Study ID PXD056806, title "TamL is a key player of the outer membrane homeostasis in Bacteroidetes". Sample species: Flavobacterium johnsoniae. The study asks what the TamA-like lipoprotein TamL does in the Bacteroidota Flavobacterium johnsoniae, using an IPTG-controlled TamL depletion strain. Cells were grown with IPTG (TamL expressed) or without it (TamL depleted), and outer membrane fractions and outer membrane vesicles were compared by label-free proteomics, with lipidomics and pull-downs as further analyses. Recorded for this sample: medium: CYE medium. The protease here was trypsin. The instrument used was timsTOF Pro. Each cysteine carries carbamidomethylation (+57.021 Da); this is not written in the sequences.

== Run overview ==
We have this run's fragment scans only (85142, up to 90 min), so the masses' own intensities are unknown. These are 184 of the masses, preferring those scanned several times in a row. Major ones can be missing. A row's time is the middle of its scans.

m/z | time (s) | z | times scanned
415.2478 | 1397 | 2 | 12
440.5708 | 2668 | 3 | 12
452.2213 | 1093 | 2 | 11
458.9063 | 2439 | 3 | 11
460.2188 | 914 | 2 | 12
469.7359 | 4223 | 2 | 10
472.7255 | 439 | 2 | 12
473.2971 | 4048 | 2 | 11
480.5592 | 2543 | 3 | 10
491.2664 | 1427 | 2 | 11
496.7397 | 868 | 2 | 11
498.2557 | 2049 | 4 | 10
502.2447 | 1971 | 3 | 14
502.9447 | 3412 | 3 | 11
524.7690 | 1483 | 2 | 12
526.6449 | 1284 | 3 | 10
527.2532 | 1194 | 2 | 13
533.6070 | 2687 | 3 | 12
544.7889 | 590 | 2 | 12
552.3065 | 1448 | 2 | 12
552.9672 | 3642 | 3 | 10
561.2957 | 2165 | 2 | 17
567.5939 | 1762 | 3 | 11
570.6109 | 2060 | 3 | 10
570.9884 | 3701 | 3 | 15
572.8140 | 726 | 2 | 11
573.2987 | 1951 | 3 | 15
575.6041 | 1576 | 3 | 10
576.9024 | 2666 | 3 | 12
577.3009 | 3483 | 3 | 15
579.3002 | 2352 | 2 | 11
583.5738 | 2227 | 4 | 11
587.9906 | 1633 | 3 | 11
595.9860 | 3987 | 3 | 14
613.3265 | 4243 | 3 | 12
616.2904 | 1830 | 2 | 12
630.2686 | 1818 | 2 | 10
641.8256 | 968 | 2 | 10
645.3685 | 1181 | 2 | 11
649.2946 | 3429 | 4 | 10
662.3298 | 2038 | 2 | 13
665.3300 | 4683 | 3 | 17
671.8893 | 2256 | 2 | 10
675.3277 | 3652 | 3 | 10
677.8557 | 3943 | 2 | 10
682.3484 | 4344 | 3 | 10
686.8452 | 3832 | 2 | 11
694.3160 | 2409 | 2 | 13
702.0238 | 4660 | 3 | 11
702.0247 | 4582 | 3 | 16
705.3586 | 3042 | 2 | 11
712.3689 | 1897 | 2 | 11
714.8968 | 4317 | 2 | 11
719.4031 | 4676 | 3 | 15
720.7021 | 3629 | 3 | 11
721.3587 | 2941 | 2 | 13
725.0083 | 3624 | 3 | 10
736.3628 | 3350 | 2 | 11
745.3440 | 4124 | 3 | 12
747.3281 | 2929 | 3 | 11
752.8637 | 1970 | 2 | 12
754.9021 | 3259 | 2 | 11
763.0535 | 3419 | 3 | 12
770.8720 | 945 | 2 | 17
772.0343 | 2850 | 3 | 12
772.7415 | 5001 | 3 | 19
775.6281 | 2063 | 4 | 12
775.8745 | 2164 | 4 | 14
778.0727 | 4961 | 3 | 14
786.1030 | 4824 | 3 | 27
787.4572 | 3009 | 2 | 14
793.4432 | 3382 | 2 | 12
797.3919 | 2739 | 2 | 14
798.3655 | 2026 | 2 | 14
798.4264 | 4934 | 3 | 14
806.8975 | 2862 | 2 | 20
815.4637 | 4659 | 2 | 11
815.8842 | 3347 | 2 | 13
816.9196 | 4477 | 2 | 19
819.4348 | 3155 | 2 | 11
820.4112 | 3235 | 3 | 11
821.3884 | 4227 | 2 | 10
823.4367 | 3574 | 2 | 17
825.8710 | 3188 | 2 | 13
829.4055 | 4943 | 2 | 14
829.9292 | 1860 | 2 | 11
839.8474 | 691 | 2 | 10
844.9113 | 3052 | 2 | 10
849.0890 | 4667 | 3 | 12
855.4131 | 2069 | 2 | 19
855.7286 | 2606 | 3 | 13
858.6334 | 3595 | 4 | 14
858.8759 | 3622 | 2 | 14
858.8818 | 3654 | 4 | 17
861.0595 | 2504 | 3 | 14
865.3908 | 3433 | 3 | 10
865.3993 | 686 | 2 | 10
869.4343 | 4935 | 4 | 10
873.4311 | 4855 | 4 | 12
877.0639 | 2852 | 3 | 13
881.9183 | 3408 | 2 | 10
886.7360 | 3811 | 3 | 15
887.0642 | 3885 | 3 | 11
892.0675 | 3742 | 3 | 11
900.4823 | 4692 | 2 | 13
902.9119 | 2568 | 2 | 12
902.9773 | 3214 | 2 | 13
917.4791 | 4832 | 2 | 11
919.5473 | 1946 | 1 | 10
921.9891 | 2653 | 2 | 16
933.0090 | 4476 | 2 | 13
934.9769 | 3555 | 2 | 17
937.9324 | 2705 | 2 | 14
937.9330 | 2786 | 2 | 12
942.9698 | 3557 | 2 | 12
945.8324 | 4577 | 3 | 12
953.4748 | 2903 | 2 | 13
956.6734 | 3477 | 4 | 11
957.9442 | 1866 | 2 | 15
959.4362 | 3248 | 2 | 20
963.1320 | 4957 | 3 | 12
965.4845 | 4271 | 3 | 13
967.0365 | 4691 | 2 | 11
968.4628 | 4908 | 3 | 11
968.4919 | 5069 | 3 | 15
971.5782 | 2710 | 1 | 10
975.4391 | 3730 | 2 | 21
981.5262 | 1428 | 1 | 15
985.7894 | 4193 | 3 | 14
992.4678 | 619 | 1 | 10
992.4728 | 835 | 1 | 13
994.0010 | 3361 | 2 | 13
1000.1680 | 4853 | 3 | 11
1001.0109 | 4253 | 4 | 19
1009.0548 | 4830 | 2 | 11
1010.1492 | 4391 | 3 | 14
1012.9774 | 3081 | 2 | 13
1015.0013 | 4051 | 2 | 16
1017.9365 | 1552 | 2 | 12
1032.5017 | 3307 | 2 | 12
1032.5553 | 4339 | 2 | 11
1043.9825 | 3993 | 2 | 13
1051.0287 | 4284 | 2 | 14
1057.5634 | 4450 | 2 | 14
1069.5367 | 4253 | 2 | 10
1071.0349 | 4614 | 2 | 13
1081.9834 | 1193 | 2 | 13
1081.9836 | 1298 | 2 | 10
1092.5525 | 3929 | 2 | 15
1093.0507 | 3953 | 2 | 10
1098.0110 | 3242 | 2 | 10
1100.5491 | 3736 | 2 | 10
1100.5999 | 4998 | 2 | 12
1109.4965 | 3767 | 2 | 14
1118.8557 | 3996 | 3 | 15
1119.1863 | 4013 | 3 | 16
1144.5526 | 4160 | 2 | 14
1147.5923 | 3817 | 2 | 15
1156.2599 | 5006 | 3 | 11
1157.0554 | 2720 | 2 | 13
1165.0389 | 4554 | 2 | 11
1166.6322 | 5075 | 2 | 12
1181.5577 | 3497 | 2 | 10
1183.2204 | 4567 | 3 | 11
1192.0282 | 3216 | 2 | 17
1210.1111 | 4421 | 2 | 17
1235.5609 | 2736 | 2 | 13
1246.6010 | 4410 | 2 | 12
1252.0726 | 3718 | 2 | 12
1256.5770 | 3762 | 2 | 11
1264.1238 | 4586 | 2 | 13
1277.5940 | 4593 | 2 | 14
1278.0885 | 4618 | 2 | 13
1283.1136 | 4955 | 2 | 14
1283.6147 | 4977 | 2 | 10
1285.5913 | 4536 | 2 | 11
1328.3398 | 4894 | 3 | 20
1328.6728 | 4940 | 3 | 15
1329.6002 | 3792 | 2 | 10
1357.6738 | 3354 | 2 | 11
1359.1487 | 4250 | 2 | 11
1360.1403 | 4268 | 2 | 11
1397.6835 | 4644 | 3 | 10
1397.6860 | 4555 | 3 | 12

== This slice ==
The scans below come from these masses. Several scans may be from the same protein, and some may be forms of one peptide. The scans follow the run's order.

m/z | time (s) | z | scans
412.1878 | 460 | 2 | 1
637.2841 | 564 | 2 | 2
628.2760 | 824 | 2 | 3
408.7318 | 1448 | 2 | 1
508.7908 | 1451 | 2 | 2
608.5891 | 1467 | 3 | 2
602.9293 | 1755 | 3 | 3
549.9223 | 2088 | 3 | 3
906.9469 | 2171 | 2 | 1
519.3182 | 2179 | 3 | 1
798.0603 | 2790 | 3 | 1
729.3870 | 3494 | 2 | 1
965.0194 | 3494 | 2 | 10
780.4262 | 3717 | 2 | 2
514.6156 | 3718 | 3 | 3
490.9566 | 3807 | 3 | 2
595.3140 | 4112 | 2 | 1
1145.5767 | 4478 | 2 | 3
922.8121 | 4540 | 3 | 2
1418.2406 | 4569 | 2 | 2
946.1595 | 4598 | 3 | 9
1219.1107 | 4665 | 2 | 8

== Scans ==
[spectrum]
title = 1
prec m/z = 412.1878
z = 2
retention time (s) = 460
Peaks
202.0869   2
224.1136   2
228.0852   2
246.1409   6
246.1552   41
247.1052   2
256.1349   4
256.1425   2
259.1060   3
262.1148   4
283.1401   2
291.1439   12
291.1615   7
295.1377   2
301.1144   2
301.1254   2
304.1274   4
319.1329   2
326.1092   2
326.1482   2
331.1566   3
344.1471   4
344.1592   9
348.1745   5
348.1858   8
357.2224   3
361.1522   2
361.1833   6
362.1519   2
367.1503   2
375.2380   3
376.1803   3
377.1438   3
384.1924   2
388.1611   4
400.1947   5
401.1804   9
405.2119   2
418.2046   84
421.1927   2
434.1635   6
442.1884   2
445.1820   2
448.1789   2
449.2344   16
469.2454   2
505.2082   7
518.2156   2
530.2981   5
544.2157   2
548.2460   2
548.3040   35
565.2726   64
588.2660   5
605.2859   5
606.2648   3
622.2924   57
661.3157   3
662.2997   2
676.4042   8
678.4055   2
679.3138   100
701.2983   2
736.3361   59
Labelled peaks: 679.3138 = y7; 418.2046 = y4; 565.2726 = y5; 736.3361 = y8; 622.2924 = y6; 246.1552 = y2; 401.1804 = y4-NH3; 344.1592 = y3-NH3; 361.1833 = y3; 400.1947 = y4-H2O; 388.1611 = b5-H2O; 259.1060 = b4; 331.1566 = y7-H2O(2+); 377.1438 = internal GFGD; 445.1820 = b6-H2O; 548.2460 = y5-NH3; 283.1401 = y5(2+)
What it could be:
#1 SGGGFGDAR (firm, 99%)
Likely also present: FKVTGSGK [z=2] - 348.1858 = y4; 375.2380 = b3; 449.2344 = y5; 548.3040 = y6

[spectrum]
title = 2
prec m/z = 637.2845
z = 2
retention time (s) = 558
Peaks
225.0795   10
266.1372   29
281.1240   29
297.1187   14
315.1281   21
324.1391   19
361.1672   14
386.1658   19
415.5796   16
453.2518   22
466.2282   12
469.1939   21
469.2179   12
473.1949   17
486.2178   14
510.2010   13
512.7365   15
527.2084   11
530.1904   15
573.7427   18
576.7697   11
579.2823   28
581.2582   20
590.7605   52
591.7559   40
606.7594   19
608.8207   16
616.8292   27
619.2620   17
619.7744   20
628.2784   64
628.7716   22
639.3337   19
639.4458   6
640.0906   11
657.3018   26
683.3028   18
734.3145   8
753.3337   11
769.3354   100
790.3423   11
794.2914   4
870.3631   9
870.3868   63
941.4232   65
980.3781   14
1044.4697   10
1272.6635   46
Labelled peaks: 769.3354 = y7; 941.4232 = y9; 628.2784 = prec-H2O(2+); 870.3868 = y8; 628.7716 = prec-NH3(2+); 315.1281 = b4-H2O; 581.2582 = y5; 386.1658 = b5-H2O; 512.7365 = y10-H2O(2+); 466.2282 = y4
What it could be:
#1 GSSTATSTDFDGK (good, 90%)

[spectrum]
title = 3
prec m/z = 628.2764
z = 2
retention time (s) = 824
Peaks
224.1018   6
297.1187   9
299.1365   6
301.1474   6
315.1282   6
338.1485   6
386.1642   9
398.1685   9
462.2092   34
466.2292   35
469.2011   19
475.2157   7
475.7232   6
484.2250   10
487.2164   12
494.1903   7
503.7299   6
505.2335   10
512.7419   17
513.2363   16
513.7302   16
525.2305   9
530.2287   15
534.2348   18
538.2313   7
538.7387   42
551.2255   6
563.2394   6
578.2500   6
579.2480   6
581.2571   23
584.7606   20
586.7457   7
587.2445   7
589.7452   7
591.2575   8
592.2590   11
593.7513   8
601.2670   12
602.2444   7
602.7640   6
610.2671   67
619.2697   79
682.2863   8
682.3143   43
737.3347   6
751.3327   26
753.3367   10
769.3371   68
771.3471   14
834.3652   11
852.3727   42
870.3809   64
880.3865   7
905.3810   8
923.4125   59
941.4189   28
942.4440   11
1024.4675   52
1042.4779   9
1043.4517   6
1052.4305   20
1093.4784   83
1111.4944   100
Against scan 2, this peptide measures about 18.02 Da lighter. Recurring here: scan 2's y4, y5 and y7. Shifted by that mass: that scan's y8 to 852.3727, y9 to 923.4125.
Labelled peaks: 1111.4944 = y11; 1093.4784 = y11-H2O; 619.2697 = prec-H2O(2+); 769.3371 = y7; 923.4125 = y9; 1024.4675 = y10; 682.3143 = y6; 852.3727 = y8; 466.2292 = y4; 462.2092 = y9(2+); 751.3327 = y7-H2O; 581.2571 = y5; 1052.4305 = b11; 469.2011 = b6-H2O; 512.7419 = y10(2+); 487.2164 = b6; 834.3652 = y8-H2O; 386.1642 = b5-H2O; 591.2575 = y12-NH3(2+); 301.1474 = y3-H2O; 503.7299 = y10-H2O(2+); 563.2394 = y5-H2O; 315.1282 = b4-H2O
What it could be:
#1 GSSTAT[Dehydrated]STDFDGK (fair, 65%)
#2 GSST[Dehydrated]ATSTDFDGK (speculative, 15%)
#3 GSSTATS[Dehydrated]TDFDGK (speculative, 5%)

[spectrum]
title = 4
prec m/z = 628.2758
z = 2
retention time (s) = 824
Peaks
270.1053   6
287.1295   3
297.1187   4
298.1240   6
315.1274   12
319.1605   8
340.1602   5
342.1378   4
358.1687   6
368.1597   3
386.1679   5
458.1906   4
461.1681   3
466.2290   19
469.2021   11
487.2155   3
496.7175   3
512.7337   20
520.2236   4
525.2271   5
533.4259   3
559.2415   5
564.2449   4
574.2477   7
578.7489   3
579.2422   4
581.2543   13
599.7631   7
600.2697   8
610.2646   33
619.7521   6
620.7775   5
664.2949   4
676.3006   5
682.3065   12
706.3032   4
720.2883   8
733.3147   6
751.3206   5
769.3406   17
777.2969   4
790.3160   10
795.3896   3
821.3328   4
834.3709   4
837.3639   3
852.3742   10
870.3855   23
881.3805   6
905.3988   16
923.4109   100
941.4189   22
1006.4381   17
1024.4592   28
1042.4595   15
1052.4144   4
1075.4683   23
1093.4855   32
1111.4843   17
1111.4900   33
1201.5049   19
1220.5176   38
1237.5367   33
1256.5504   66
Against scan 2, the neutral mass is about 18.02 Da lighter. Recurring here: that scan's y4, y5, y7, y8 and y9.
Labelled peaks: 923.4109 = y9-H2O; 1111.4900 = y11; 1093.4855 = y11-H2O; 1024.4592 = y10; 870.3855 = y8; 941.4189 = y9; 512.7337 = y10(2+); 466.2290 = y4; 1006.4381 = y10-H2O; 769.3406 = y7; 581.2543 = y5; 315.1274 = b4; 682.3065 = y6; 469.2021 = b6-H2O; 852.3742 = y8-H2O; 790.3160 = b9; 319.1605 = y3; 600.2697 = y12(2+) 13C; 599.7631 = y12(2+); 574.2477 = b7; 386.1679 = b5; 751.3206 = y7-H2O; 664.2949 = y6-H2O; 297.1187 = b4-H2O; 1052.4144 = b11; 368.1597 = b5-H2O; 487.2155 = b6
What it could be:
#1 GSST[Dehydrated]ATSTDFDGK (fair, 75%)
#2 GSS[Dehydrated]TATSTDFDGK (speculative, 10%)

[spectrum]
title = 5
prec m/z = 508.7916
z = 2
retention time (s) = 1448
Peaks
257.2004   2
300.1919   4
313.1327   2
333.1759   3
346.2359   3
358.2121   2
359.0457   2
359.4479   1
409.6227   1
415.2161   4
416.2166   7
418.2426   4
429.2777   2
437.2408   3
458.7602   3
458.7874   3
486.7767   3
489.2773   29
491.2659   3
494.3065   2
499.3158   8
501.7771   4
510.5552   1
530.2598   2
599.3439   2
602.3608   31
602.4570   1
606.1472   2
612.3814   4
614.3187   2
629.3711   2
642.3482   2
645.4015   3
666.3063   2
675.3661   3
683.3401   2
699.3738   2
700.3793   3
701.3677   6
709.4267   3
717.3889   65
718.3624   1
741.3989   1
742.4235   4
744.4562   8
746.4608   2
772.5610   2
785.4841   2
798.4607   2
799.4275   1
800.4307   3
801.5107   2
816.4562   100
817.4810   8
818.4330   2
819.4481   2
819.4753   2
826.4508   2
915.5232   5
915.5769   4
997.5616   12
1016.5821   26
Labelled peaks: 816.4562 = y7; 717.3889 = y6; 602.3608 = y5; 489.2773 = y4; 915.5232 = y8; 415.2161 = b4; 418.2426 = y3; 300.1919 = b3; 709.4267 = b7-H2O; 599.3439 = b6; 699.3738 = y6-H2O; 799.4275 = y7-NH3
What it could be:
#1 TVVDIAKDR (firm, 99%)

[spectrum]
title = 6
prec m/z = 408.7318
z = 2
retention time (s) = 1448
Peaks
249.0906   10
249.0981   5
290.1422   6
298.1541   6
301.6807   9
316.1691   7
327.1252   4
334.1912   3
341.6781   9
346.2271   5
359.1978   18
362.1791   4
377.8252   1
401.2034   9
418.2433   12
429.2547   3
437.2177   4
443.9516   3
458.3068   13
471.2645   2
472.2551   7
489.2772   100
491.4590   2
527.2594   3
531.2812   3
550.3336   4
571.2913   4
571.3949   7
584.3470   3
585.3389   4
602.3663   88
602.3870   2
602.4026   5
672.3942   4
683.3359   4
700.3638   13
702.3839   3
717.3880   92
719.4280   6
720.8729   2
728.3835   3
Against scan 5, this peptide measures about 200.12 Da lighter. The peaks in common include scan 5's y3, y4, y5 and y6.
Labelled peaks: 489.2772 = y4; 717.3880 = y6; 602.3663 = y5; 359.1978 = y6(2+); 700.3638 = y6-NH3; 418.2433 = y3; 301.6807 = y5(2+); 472.2551 = y4-NH3; 290.1422 = y2; 585.3389 = y5-NH3; 584.3470 = y5-H2O; 471.2645 = y4-H2O
What it could be:
#1 VDIAKDR (firm, 99%)

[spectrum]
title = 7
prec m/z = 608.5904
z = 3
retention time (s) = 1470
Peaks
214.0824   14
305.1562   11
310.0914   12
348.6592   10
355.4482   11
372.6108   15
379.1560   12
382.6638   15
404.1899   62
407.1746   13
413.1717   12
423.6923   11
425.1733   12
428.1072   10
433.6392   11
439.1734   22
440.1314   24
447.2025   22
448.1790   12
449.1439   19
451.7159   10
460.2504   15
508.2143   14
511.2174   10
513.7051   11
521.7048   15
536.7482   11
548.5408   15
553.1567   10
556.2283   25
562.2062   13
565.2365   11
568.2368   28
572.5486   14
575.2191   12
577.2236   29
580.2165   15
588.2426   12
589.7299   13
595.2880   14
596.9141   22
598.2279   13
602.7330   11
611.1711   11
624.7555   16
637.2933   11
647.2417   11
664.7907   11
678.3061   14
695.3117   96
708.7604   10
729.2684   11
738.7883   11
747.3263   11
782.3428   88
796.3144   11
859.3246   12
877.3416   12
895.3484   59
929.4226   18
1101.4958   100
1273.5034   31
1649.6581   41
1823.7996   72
Labelled peaks: 695.3117 = y7; 782.3428 = y8; 404.1899 = y4; 895.3484 = b9; 1649.6581 = b17; 1273.5034 = b13; 556.2283 = b11-H2O(2+); 439.1734 = b9-H2O(2+); 929.4226 = y9; 521.7048 = b10(2+); 382.6638 = y8-H2O(2+); 448.1790 = b9(2+); 877.3416 = b9-H2O; 565.2365 = b5
What it could be:
#1 SSDM[Oxidation]KEGGSFSSGFGN[Deamidated]GR (tentative, 40%)

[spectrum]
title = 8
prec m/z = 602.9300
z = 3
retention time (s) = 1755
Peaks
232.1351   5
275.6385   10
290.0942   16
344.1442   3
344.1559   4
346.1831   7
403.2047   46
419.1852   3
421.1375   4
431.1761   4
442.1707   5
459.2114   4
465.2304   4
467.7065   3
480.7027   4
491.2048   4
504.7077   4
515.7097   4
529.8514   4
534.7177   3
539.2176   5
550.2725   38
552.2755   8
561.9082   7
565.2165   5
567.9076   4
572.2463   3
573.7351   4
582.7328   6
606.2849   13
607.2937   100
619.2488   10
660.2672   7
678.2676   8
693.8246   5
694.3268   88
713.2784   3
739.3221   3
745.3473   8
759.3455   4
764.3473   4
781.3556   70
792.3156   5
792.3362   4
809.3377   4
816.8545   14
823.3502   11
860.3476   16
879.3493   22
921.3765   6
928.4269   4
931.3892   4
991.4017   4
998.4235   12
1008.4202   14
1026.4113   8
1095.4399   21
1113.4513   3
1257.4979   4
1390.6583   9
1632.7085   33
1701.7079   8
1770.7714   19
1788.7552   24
Labelled peaks: 607.2937 = y6; 694.3268 = y7; 781.3556 = y8; 403.2047 = y4; 550.2725 = y5; 1632.7085 = y16; 879.3493 = b9; 1095.4399 = b11-H2O; 290.0942 = b3; 816.8545 = y16(2+); 1008.4202 = b10-H2O; 998.4235 = y10-NH3; 275.6385 = y5(2+); 678.2676 = b6; 1701.7079 = y17-H2O; 1026.4113 = b10; 660.2672 = b6-H2O; 346.1831 = y3; 693.8246 = y14(2+); 792.3156 = b8; 421.1375 = b4; 928.4269 = y9; 1257.4979 = b13; 759.3455 = y15(2+); 431.1761 = b9-H2O(2+); 504.7077 = b10-H2O(2+); 1113.4513 = b11
What it could be:
#1 SSDMKEGGSFSSGFGNGR (firm, 99%)

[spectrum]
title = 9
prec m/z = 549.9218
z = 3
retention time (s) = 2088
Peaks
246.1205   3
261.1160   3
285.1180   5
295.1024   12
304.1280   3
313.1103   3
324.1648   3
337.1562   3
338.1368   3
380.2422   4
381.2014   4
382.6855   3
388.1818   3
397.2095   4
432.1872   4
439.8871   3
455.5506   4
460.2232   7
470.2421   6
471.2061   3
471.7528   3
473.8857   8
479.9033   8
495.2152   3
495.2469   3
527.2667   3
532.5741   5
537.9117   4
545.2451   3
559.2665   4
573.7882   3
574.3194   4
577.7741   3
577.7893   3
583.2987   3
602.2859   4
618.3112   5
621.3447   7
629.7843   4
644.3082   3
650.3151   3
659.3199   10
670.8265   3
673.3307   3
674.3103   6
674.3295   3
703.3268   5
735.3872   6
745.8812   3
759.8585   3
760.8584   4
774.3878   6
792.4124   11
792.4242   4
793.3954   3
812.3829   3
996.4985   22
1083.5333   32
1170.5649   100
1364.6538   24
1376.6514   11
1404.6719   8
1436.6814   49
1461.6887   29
Labelled peaks: 1170.5649 = y11; 1083.5333 = y10; 1461.6887 = y14; 996.4985 = y9; 792.4124 = y7; 659.3199 = y12(2+); 1404.6719 = y13; 621.3447 = y5; 470.2421 = y8(2+); 735.3872 = y6; 759.8585 = y15(2+); 313.1103 = b4-H2O; 650.3151 = y12-H2O(2+)
What it could be:
#1 EGGSFSSGFGNGRNFK (firm, 99%)

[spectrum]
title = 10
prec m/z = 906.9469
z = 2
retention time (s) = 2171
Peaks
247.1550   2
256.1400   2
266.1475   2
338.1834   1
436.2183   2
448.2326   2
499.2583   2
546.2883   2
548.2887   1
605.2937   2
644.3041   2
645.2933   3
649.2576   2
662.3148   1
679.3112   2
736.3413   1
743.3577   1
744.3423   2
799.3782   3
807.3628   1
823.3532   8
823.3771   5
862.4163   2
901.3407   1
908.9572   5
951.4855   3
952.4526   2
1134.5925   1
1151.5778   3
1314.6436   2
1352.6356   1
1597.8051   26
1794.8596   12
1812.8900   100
Labelled peaks: 1812.8900 = prec; 1597.8051 = y16; 823.3771 = y9; 1151.5778 = y12; 645.2933 = b6-NH3; 679.3112 = y7; 862.4163 = b8; 644.3041 = b6-H2O; 1314.6436 = y13; 744.3423 = b7-NH3; 499.2583 = b5; 662.3148 = b6; 743.3577 = b7-H2O; 736.3413 = y8; 1134.5925 = b11
What it could be:
#1 NTPSVYVTKSGGGFGDAR (good, 90%)

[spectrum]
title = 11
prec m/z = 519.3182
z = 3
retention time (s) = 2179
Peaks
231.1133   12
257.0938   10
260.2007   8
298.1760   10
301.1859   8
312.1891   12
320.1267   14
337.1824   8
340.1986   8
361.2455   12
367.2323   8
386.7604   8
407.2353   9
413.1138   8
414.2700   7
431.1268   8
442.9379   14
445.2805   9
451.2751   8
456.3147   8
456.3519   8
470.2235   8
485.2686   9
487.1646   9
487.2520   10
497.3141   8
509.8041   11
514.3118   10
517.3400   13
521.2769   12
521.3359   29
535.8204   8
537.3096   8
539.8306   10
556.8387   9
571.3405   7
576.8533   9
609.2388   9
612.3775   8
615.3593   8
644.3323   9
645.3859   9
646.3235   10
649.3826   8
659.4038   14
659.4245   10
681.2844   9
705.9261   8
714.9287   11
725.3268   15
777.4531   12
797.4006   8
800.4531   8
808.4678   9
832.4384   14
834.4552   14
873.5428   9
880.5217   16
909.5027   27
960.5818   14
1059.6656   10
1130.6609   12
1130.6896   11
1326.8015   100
Labelled peaks: 1326.8015 = y13; 880.5217 = b9-NH3; 960.5818 = y9; 659.4038 = y6; 1130.6896 = y11; 1059.6656 = y10; 539.8306 = b11-H2O(2+); 556.8387 = y11-H2O(2+); 873.5428 = y8; 705.9261 = y14-NH3(2+); 260.2007 = y2; 386.7604 = y7(2+); 497.3141 = b5
What it could be:
#1 KTPVAVSTIKAAEIK (firm, 99%)

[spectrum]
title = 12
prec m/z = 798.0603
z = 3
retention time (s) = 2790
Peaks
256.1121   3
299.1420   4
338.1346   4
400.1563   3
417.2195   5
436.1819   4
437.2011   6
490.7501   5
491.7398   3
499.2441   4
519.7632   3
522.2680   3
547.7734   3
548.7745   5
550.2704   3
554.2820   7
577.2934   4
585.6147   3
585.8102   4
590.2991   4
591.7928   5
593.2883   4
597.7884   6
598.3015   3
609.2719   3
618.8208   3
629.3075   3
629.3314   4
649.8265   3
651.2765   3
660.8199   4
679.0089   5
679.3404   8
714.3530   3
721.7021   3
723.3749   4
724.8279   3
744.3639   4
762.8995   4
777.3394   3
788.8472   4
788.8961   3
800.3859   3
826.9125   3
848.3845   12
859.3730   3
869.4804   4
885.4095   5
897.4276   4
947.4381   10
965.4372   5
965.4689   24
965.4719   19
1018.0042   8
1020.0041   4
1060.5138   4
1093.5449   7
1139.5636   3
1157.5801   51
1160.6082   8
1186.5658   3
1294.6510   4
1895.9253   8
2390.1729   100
Labelled peaks: 965.4689 = y7; 1018.0042 = y17(2+); 679.3404 = y17(3+) 13C; 554.2820 = y4; 1093.5449 = y9; 597.7884 = y10(2+); 417.2195 = y3; 679.0089 = y17(3+); 550.2704 = b9(2+); 826.9125 = b15(2+); 721.7021 = y18(3+); 714.3530 = b13(2+); 1139.5636 = y19(2+); 609.2719 = b5
What it could be:
#1 NDKHNFQ[Deamidated]LTVTGAPQWHNQR (tentative, 55%)
#2 NDKHN[Deamidated]FQLTVTGAPQWHNQR (speculative, 10%)

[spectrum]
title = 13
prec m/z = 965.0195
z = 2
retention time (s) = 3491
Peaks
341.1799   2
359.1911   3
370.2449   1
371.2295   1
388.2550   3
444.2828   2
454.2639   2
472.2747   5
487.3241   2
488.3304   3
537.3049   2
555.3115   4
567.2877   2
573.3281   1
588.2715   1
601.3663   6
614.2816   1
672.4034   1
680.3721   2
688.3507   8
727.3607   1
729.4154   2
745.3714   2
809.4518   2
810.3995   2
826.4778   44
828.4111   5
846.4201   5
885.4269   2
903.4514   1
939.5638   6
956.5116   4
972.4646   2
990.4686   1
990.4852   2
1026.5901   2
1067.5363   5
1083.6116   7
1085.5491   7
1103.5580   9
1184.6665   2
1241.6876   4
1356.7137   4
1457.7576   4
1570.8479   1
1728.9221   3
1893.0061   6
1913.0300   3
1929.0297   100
Labelled peaks: 1929.0297 = prec; 826.4778 = y8; 1103.5580 = b12; 688.3507 = b7; 1085.5491 = b12-H2O; 1083.6116 = y11; 939.5638 = y9; 601.3663 = y5; 472.2747 = b5; 846.4201 = b9; 828.4111 = b9-H2O; 956.5116 = prec-NH3(2+); 1457.7576 = y15; 1356.7137 = y14; 1241.6876 = y13; 555.3115 = b6-H2O; 388.2550 = y3; 359.1911 = b4; 1728.9221 = y18; 1026.5901 = y10; 341.1799 = b4-H2O; 885.4269 = b10-H2O; 444.2828 = a5; 972.4646 = b11-H2O; 729.4154 = y7; 454.2639 = b5-H2O; 809.4518 = y8-NH3; 745.3714 = b8; 1184.6665 = y12; 487.3241 = y4; 567.2877 = internal PGANVQ; 1570.8479 = y16; 727.3607 = b8-H2O; 573.3281 = b6; 903.4514 = b10; 672.4034 = y6; 990.4686 = b11; 370.2449 = y3-H2O; 371.2295 = y3-NH3
What it could be:
#1 VTGTITDGTGSLPGANVQIK (firm, 99%)

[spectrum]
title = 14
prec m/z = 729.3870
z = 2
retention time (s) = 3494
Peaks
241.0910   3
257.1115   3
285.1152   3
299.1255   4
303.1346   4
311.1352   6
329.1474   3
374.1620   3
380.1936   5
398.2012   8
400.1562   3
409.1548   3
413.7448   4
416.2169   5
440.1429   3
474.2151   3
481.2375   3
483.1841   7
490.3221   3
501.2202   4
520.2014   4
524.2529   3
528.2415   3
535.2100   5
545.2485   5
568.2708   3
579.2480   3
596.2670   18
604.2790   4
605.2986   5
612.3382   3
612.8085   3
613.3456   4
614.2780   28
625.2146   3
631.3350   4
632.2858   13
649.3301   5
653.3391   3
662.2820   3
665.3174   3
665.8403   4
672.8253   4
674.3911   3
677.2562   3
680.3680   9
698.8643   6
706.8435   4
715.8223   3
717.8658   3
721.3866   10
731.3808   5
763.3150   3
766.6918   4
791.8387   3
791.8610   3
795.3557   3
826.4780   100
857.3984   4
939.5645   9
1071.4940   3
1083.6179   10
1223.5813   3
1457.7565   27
Compared with scan 13, this peptide measures about 471.27 Da lighter. Shared peaks include that scan's y8, y9 and y11. Moved by the same mass: scan 13's b12 to 632.2858 (b7 here).
Labelled peaks: 826.4780 = y8; 614.2780 = b7-H2O; 1457.7565 = prec; 632.2858 = b7; 1083.6179 = y11; 939.5645 = y9; 413.7448 = y8(2+); 857.3984 = b10; 612.3382 = y13-H2O(2+)
What it could be:
#1 TDGTGSLPGANVQIK (fair, 65%)

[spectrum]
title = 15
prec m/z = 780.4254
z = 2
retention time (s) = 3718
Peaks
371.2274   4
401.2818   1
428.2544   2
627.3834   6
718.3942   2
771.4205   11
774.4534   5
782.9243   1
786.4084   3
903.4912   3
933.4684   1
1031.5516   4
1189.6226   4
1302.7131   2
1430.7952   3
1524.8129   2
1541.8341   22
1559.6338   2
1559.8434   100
Labelled peaks: 1559.8434 = prec; 771.4205 = prec-H2O(2+); 627.3834 = y5; 774.4534 = y6; 1189.6226 = y10; 371.2274 = b3; 1031.5516 = y8; 1430.7952 = y12; 903.4912 = y7; 786.4084 = b7; 428.2544 = b4; 1302.7131 = y11; 401.2818 = y3; 933.4684 = b8
What it could be:
#1 EKLGTQEFPEILR (firm, 99%)

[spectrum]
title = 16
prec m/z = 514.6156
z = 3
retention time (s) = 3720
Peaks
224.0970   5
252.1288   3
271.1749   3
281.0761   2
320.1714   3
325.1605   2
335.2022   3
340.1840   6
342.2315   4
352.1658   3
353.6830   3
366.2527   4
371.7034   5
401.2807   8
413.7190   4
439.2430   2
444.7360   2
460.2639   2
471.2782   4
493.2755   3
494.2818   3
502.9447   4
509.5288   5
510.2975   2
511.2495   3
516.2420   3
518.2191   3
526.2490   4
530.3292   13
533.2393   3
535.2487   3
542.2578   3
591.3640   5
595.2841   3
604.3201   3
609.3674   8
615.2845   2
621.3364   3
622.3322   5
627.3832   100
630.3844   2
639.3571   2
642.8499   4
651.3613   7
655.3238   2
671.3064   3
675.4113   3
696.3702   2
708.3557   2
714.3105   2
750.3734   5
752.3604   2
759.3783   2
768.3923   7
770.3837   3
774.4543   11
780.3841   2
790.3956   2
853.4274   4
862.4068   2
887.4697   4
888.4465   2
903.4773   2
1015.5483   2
Against scan 15, the neutral mass is about 18.01 Da lighter. Recurring here: scan 15's y3, y5, y6 and y7. Shifted by that mass: scan 15's b7 to 768.3923.
Labelled peaks: 627.3832 = y5; 530.3292 = y4; 774.4543 = y6; 609.3674 = y5-H2O; 401.2807 = y3; 768.3923 = b7; 340.1840 = internal PEI; 750.3734 = b7-H2O; 642.8499 = y11(2+); 320.1714 = b6(2+); 493.2755 = b5-H2O; 621.3364 = b6-H2O; 271.1749 = y2-NH3; 639.3571 = b6; 903.4773 = y7
What it could be:
#1 EKLGT[Dehydrated]QEFPEILR (fair, 65%)
#2 E[Dehydrated]KLGTQEFPEILR (speculative, 20%)

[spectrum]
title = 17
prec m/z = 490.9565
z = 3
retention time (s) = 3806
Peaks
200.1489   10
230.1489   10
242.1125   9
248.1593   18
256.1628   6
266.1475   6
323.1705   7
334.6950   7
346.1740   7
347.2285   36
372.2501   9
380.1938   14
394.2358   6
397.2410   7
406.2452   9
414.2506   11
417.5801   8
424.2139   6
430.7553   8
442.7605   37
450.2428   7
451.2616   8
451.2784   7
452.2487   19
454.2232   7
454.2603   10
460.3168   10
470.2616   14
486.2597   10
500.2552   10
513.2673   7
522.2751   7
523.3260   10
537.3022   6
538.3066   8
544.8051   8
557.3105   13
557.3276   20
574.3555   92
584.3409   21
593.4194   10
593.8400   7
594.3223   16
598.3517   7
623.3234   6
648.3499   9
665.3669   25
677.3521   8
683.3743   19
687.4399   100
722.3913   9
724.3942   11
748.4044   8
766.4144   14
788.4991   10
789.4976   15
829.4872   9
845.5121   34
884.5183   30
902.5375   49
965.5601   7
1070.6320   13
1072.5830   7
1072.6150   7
Labelled peaks: 687.4399 = y6; 574.3555 = y5; 902.5375 = y9; 442.7605 = y9-H2O(2+); 347.2285 = y3; 845.5121 = y8; 884.5183 = y9-H2O; 665.3669 = b8-H2O; 584.3409 = y12-H2O(2+); 557.3276 = y5-NH3; 683.3743 = b8; 452.2487 = b5-H2O; 248.1593 = y2; 470.2616 = b5; 766.4144 = b9-H2O; 1070.6320 = y11-H2O; 414.2506 = y8-H2O(2+); 230.1489 = y2-H2O; 460.3168 = y4; 788.4991 = y7
What it could be:
#1 LATPSVGGTINIVTK (firm, 99%)

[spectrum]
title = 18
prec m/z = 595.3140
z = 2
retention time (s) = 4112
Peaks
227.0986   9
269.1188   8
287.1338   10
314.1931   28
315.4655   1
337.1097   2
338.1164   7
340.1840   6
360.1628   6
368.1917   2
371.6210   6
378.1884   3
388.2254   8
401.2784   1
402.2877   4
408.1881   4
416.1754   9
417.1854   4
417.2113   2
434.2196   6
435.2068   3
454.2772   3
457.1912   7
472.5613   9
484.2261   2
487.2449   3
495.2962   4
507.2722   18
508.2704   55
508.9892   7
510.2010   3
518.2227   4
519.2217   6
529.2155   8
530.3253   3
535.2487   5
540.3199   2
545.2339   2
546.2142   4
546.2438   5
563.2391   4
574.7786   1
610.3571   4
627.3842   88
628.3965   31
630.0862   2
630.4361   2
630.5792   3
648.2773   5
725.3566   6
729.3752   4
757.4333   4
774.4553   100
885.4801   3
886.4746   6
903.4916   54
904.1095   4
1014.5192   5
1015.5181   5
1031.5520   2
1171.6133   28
Relative to scan 15, the neutral mass is about 370.22 Da lighter. Recurring here: scan 15's y5, y6, y7 and y8. Moved by the same mass: scan 15's b7 to 416.1754 (b4 here), b8 to 563.2391 (b5 here).
Labelled peaks: 774.4553 = y6; 627.3842 = y5; 903.4916 = y7; 314.1931 = y5(2+); 507.2722 = y8-H2O(2+); 287.1338 = b3; 416.1754 = b4; 340.1840 = internal PEI; 886.4746 = y7-NH3; 535.2487 = a5; 1015.5181 = b9; 1014.5192 = y8-NH3; 563.2391 = b5; 610.3571 = y5-NH3; 757.4333 = y6-NH3; 546.2142 = b5-NH3; 530.3253 = y4; 885.4801 = y7-H2O; 1031.5520 = y8; 545.2339 = b5-H2O
What it could be:
#1 GTQEFPEILR (firm, 99%)

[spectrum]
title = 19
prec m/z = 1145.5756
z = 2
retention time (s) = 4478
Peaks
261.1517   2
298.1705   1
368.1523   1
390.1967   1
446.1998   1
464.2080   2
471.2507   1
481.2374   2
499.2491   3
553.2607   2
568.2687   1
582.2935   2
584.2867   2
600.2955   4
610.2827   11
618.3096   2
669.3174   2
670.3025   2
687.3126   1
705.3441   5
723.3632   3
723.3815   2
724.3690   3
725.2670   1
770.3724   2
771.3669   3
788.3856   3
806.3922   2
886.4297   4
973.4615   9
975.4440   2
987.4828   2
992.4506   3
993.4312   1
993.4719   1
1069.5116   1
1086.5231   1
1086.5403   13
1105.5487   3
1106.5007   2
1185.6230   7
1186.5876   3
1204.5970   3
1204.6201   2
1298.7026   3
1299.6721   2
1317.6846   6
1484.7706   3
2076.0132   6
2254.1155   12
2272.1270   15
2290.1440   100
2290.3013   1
Labelled peaks: 2290.1440 = prec; 1086.5403 = y9; 610.2827 = y5; 973.4615 = y8; 1185.6230 = y10; 2076.0132 = y19; 1317.6846 = b13; 705.3441 = b7; 886.4297 = y7; 600.2955 = b6-H2O; 499.2491 = b5-H2O; 788.3856 = b8-H2O; 992.4506 = b10; 1298.7026 = y11; 1105.5487 = b11; 1204.5970 = b12; 1484.7706 = y13; 1186.5876 = b12-H2O; 723.3632 = y6; 553.2607 = y4; 618.3096 = b6; 261.1517 = y2; 806.3922 = b8; 1299.6721 = b13-H2O; 975.4440 = b10-NH3; 390.1967 = y3; 1069.5116 = y9-NH3
What it could be:
#1 TLNSTTSTGEIVISYLGYENK (firm, 99%)

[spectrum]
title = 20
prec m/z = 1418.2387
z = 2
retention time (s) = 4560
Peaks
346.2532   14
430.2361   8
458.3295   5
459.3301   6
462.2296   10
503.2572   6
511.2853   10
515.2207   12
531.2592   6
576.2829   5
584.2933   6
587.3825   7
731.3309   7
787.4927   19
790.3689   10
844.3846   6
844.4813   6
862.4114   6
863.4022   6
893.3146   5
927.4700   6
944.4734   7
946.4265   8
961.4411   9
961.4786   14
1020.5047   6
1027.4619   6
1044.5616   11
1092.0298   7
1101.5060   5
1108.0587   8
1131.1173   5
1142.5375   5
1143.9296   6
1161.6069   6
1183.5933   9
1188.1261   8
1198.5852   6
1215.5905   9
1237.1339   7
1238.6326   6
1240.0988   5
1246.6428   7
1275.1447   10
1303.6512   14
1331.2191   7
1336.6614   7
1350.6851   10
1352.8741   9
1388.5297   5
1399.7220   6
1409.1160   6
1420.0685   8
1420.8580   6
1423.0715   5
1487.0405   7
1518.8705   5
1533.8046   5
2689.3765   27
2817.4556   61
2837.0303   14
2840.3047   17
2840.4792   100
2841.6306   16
Labelled peaks: 2689.3765 = b27; 787.4927 = y7; 1303.6512 = b14; 961.4786 = b10; 1044.5616 = y20(2+); 462.2296 = b4; 1215.5905 = b13-NH3; 587.3825 = y5; 731.3309 = b8-NH3; 844.3846 = b9-H2O; 862.4114 = b9; 1399.7220 = b15-NH3; 576.2829 = b6; 458.3295 = y4
What it could be:
#1 FTVNGGTANVGTIALTSNSNELSEIVVK (good, 90%)

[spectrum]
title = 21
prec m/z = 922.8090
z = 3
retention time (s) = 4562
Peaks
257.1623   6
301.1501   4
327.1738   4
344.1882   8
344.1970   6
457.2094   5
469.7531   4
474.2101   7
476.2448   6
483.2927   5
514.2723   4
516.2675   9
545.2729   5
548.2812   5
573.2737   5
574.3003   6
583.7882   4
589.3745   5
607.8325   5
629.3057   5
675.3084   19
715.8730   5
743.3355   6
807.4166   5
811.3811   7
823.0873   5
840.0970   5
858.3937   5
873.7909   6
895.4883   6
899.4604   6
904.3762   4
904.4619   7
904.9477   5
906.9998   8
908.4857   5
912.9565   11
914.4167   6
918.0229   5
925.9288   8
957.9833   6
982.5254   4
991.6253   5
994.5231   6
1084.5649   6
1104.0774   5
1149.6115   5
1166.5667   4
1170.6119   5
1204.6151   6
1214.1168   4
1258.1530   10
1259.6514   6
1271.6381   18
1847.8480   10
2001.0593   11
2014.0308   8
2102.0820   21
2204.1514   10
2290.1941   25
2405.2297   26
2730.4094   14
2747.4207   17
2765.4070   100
Labelled peaks: 2405.2297 = y22; 2290.1941 = y21; 2102.0820 = y19; 2001.0593 = y18; 906.9998 = y16(2+); 344.1970 = b3-H2O; 873.7909 = y24(3+); 1259.6514 = y23(2+); 589.3745 = y5; 607.8325 = y10(2+); 469.7531 = y8(2+)
What it could be:
#1 FTLN[Deamidated]STTSTGEIVISYLGYENKTVK (tentative, 40%)
#2 FTLNSTTSTGEIVISYLGYENKTVK via the M+1 peak (speculative, 25%)

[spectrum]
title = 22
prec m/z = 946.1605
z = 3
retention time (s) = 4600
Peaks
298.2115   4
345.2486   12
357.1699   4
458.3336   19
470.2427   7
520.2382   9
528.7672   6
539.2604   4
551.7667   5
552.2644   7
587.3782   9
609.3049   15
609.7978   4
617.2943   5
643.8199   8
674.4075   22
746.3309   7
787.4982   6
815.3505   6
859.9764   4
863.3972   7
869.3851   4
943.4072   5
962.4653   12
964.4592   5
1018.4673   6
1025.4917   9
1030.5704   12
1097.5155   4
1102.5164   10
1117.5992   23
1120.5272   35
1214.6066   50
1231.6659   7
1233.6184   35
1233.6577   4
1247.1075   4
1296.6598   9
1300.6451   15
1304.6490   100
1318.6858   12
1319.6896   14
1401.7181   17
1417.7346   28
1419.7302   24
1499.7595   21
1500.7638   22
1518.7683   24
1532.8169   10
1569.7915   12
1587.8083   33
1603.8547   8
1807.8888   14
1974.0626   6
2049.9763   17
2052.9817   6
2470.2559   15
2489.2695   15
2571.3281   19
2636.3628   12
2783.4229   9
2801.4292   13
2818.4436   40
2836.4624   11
Compared with scan 20, this peptide measures about 1.00 Da heavier. Shared peaks include scan 20's y4, y5 and y7. Shifted by that mass: that scan's b9 to 863.3972, b10 to 962.4653, b14 to 1304.6490.
Labelled peaks: 1304.6490 = b14; 1214.6066 = y11-NH3; 1120.5272 = b12; 1233.6184 = b13; 1587.8083 = b17-H2O; 1417.7346 = b15; 1419.7302 = y13; 1518.7683 = b16; 1117.5992 = y10; 674.4075 = y6; 1500.7638 = b16-H2O; 458.3336 = y4; 2571.3281 = y26-NH3; 2049.9763 = b21; 1401.7181 = y13-H2O; 2489.2695 = y25; 1319.6896 = y12 13C; 1318.6858 = y12; 1030.5704 = y9; 345.2486 = y3; 962.4653 = b10; 2836.4624 = prec; 1102.5164 = b12-H2O; 1532.8169 = y14; 520.2382 = b5; 587.3782 = y5; 1603.8547 = y15; 863.3972 = b9; 1231.6659 = y11; 787.4982 = y7; 1974.0626 = y19; 298.2115 = internal IAL
What it could be:
#1 FTVN[Deamidated]GGTANVGTIALTSNSNELSEIVVK (good, 95%)

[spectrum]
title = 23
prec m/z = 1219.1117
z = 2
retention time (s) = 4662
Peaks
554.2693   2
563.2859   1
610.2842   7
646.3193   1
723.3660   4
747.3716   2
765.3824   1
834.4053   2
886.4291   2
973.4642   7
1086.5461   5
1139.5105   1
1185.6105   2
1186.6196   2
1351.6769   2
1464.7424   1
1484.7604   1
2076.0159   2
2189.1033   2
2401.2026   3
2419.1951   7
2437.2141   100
Against scan 19, this peptide measures about 147.07 Da heavier. Recurring here: that scan's y5, y6, y7, y8, y9, y10, y13 and y19. Shifted by that mass: scan 19's b6 to 765.3824 (b7 here), b10 to 1139.5105 (b11 here), b12 to 1351.6769 (b13 here), b13 to 1464.7424 (b14 here).
Labelled peaks: 2437.2141 = prec; 973.4642 = y8; 610.2842 = y5; 1086.5461 = y9; 723.3660 = y6; 886.4291 = y7; 2076.0159 = y19; 747.3716 = b7-H2O; 1186.6196 = y10 13C; 834.4053 = b8-H2O; 1185.6105 = y10; 2189.1033 = y20; 1351.6769 = b13; 1484.7604 = y13; 646.3193 = b6-H2O; 1464.7424 = b14; 765.3824 = b7; 1139.5105 = b11; 563.2859 = b5
What it could be:
#1 FTLNSTTSTGEIVISYLGYENK (firm, 99%)

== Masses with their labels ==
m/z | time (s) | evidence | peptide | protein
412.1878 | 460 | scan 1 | SGGGFGDAR | SusC-like TonB-dependent receptor (A5FLZ8)
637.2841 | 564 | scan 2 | GSSTATSTDFDGK | SusC-like TonB-dependent receptor (A5FLZ8)
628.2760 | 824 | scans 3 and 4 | GSST[Dehydrated]ATSTDFDGK (site uncertain) | SusC-like TonB-dependent receptor (A5FLZ8)
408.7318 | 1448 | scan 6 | VDIAKDR | SusC-like TonB-dependent receptor (A5FLZ8)
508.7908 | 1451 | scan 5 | TVVDIAKDR | SusC-like TonB-dependent receptor (A5FLZ8)
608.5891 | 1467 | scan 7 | SSDM[Oxidation]KEGGSFSSGFGN[Deamidated]GR (only a guess) | SusC-like TonB-dependent receptor (A5FLZ8), if the peptide is right
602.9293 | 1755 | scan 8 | SSDMKEGGSFSSGFGNGR | SusC-like TonB-dependent receptor (A5FLZ8)
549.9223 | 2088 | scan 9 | EGGSFSSGFGNGRNFK | SusC-like TonB-dependent receptor (A5FLZ8)
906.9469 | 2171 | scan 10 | NTPSVYVTKSGGGFGDAR | SusC-like TonB-dependent receptor (A5FLZ8)
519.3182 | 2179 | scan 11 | KTPVAVSTIKAAEIK | SusC-like TonB-dependent receptor (A5FLZ8)
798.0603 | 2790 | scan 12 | NDKHNFQ[Deamidated]LTVTGAPQWHNQR (uncertain) | SusC-like TonB-dependent receptor (A5FLZ8), if the peptide is right
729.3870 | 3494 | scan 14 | TDGTGSLPGANVQIK (uncertain) | SusC-like TonB-dependent receptor (A5FLZ8), if the peptide is right
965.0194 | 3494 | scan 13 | VTGTITDGTGSLPGANVQIK | SusC-like TonB-dependent receptor (A5FLZ8)
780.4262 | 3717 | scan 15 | EKLGTQEFPEILR | SusC-like TonB-dependent receptor (A5FLZ8)
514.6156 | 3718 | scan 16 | EKLGT[Dehydrated]QEFPEILR (site uncertain) | SusC-like TonB-dependent receptor (A5FLZ8)
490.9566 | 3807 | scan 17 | LATPSVGGTINIVTK | SusC-like TonB-dependent receptor (A5FLZ8)
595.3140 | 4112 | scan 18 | GTQEFPEILR | SusC-like TonB-dependent receptor (A5FLZ8)
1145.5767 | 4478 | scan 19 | TLNSTTSTGEIVISYLGYENK | SusC-like TonB-dependent receptor (A5FLZ8)
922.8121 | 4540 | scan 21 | FTLN[Deamidated]STTSTGEIVISYLGYENKTVK (only a guess) | SusC-like TonB-dependent receptor (A5FLZ8), if the peptide is right
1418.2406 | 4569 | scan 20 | FTVNGGTANVGTIALTSNSNELSEIVVK | SusC-like TonB-dependent receptor (A5FLZ8)
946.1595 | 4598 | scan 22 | FTVN[Deamidated]GGTANVGTIALTSNSNELSEIVVK | SusC-like TonB-dependent receptor (A5FLZ8)
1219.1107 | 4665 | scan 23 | FTLNSTTSTGEIVISYLGYENK | SusC-like TonB-dependent receptor (A5FLZ8)

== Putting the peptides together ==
- Scans 1, 2, 3, 4, 5, 6, 8, 9, 10, 11, 13, 15, 16, 17, 18, 19, 20, 22 and 23: 15 peptides of SusC-like TonB-dependent receptor (Fjoh_0736, A5FLZ8). These scans cover residues 26-80, 84-111, 113-167 and 221-256 of its 942 residues. Scans 7, 12, 14 and 21 may belong here too.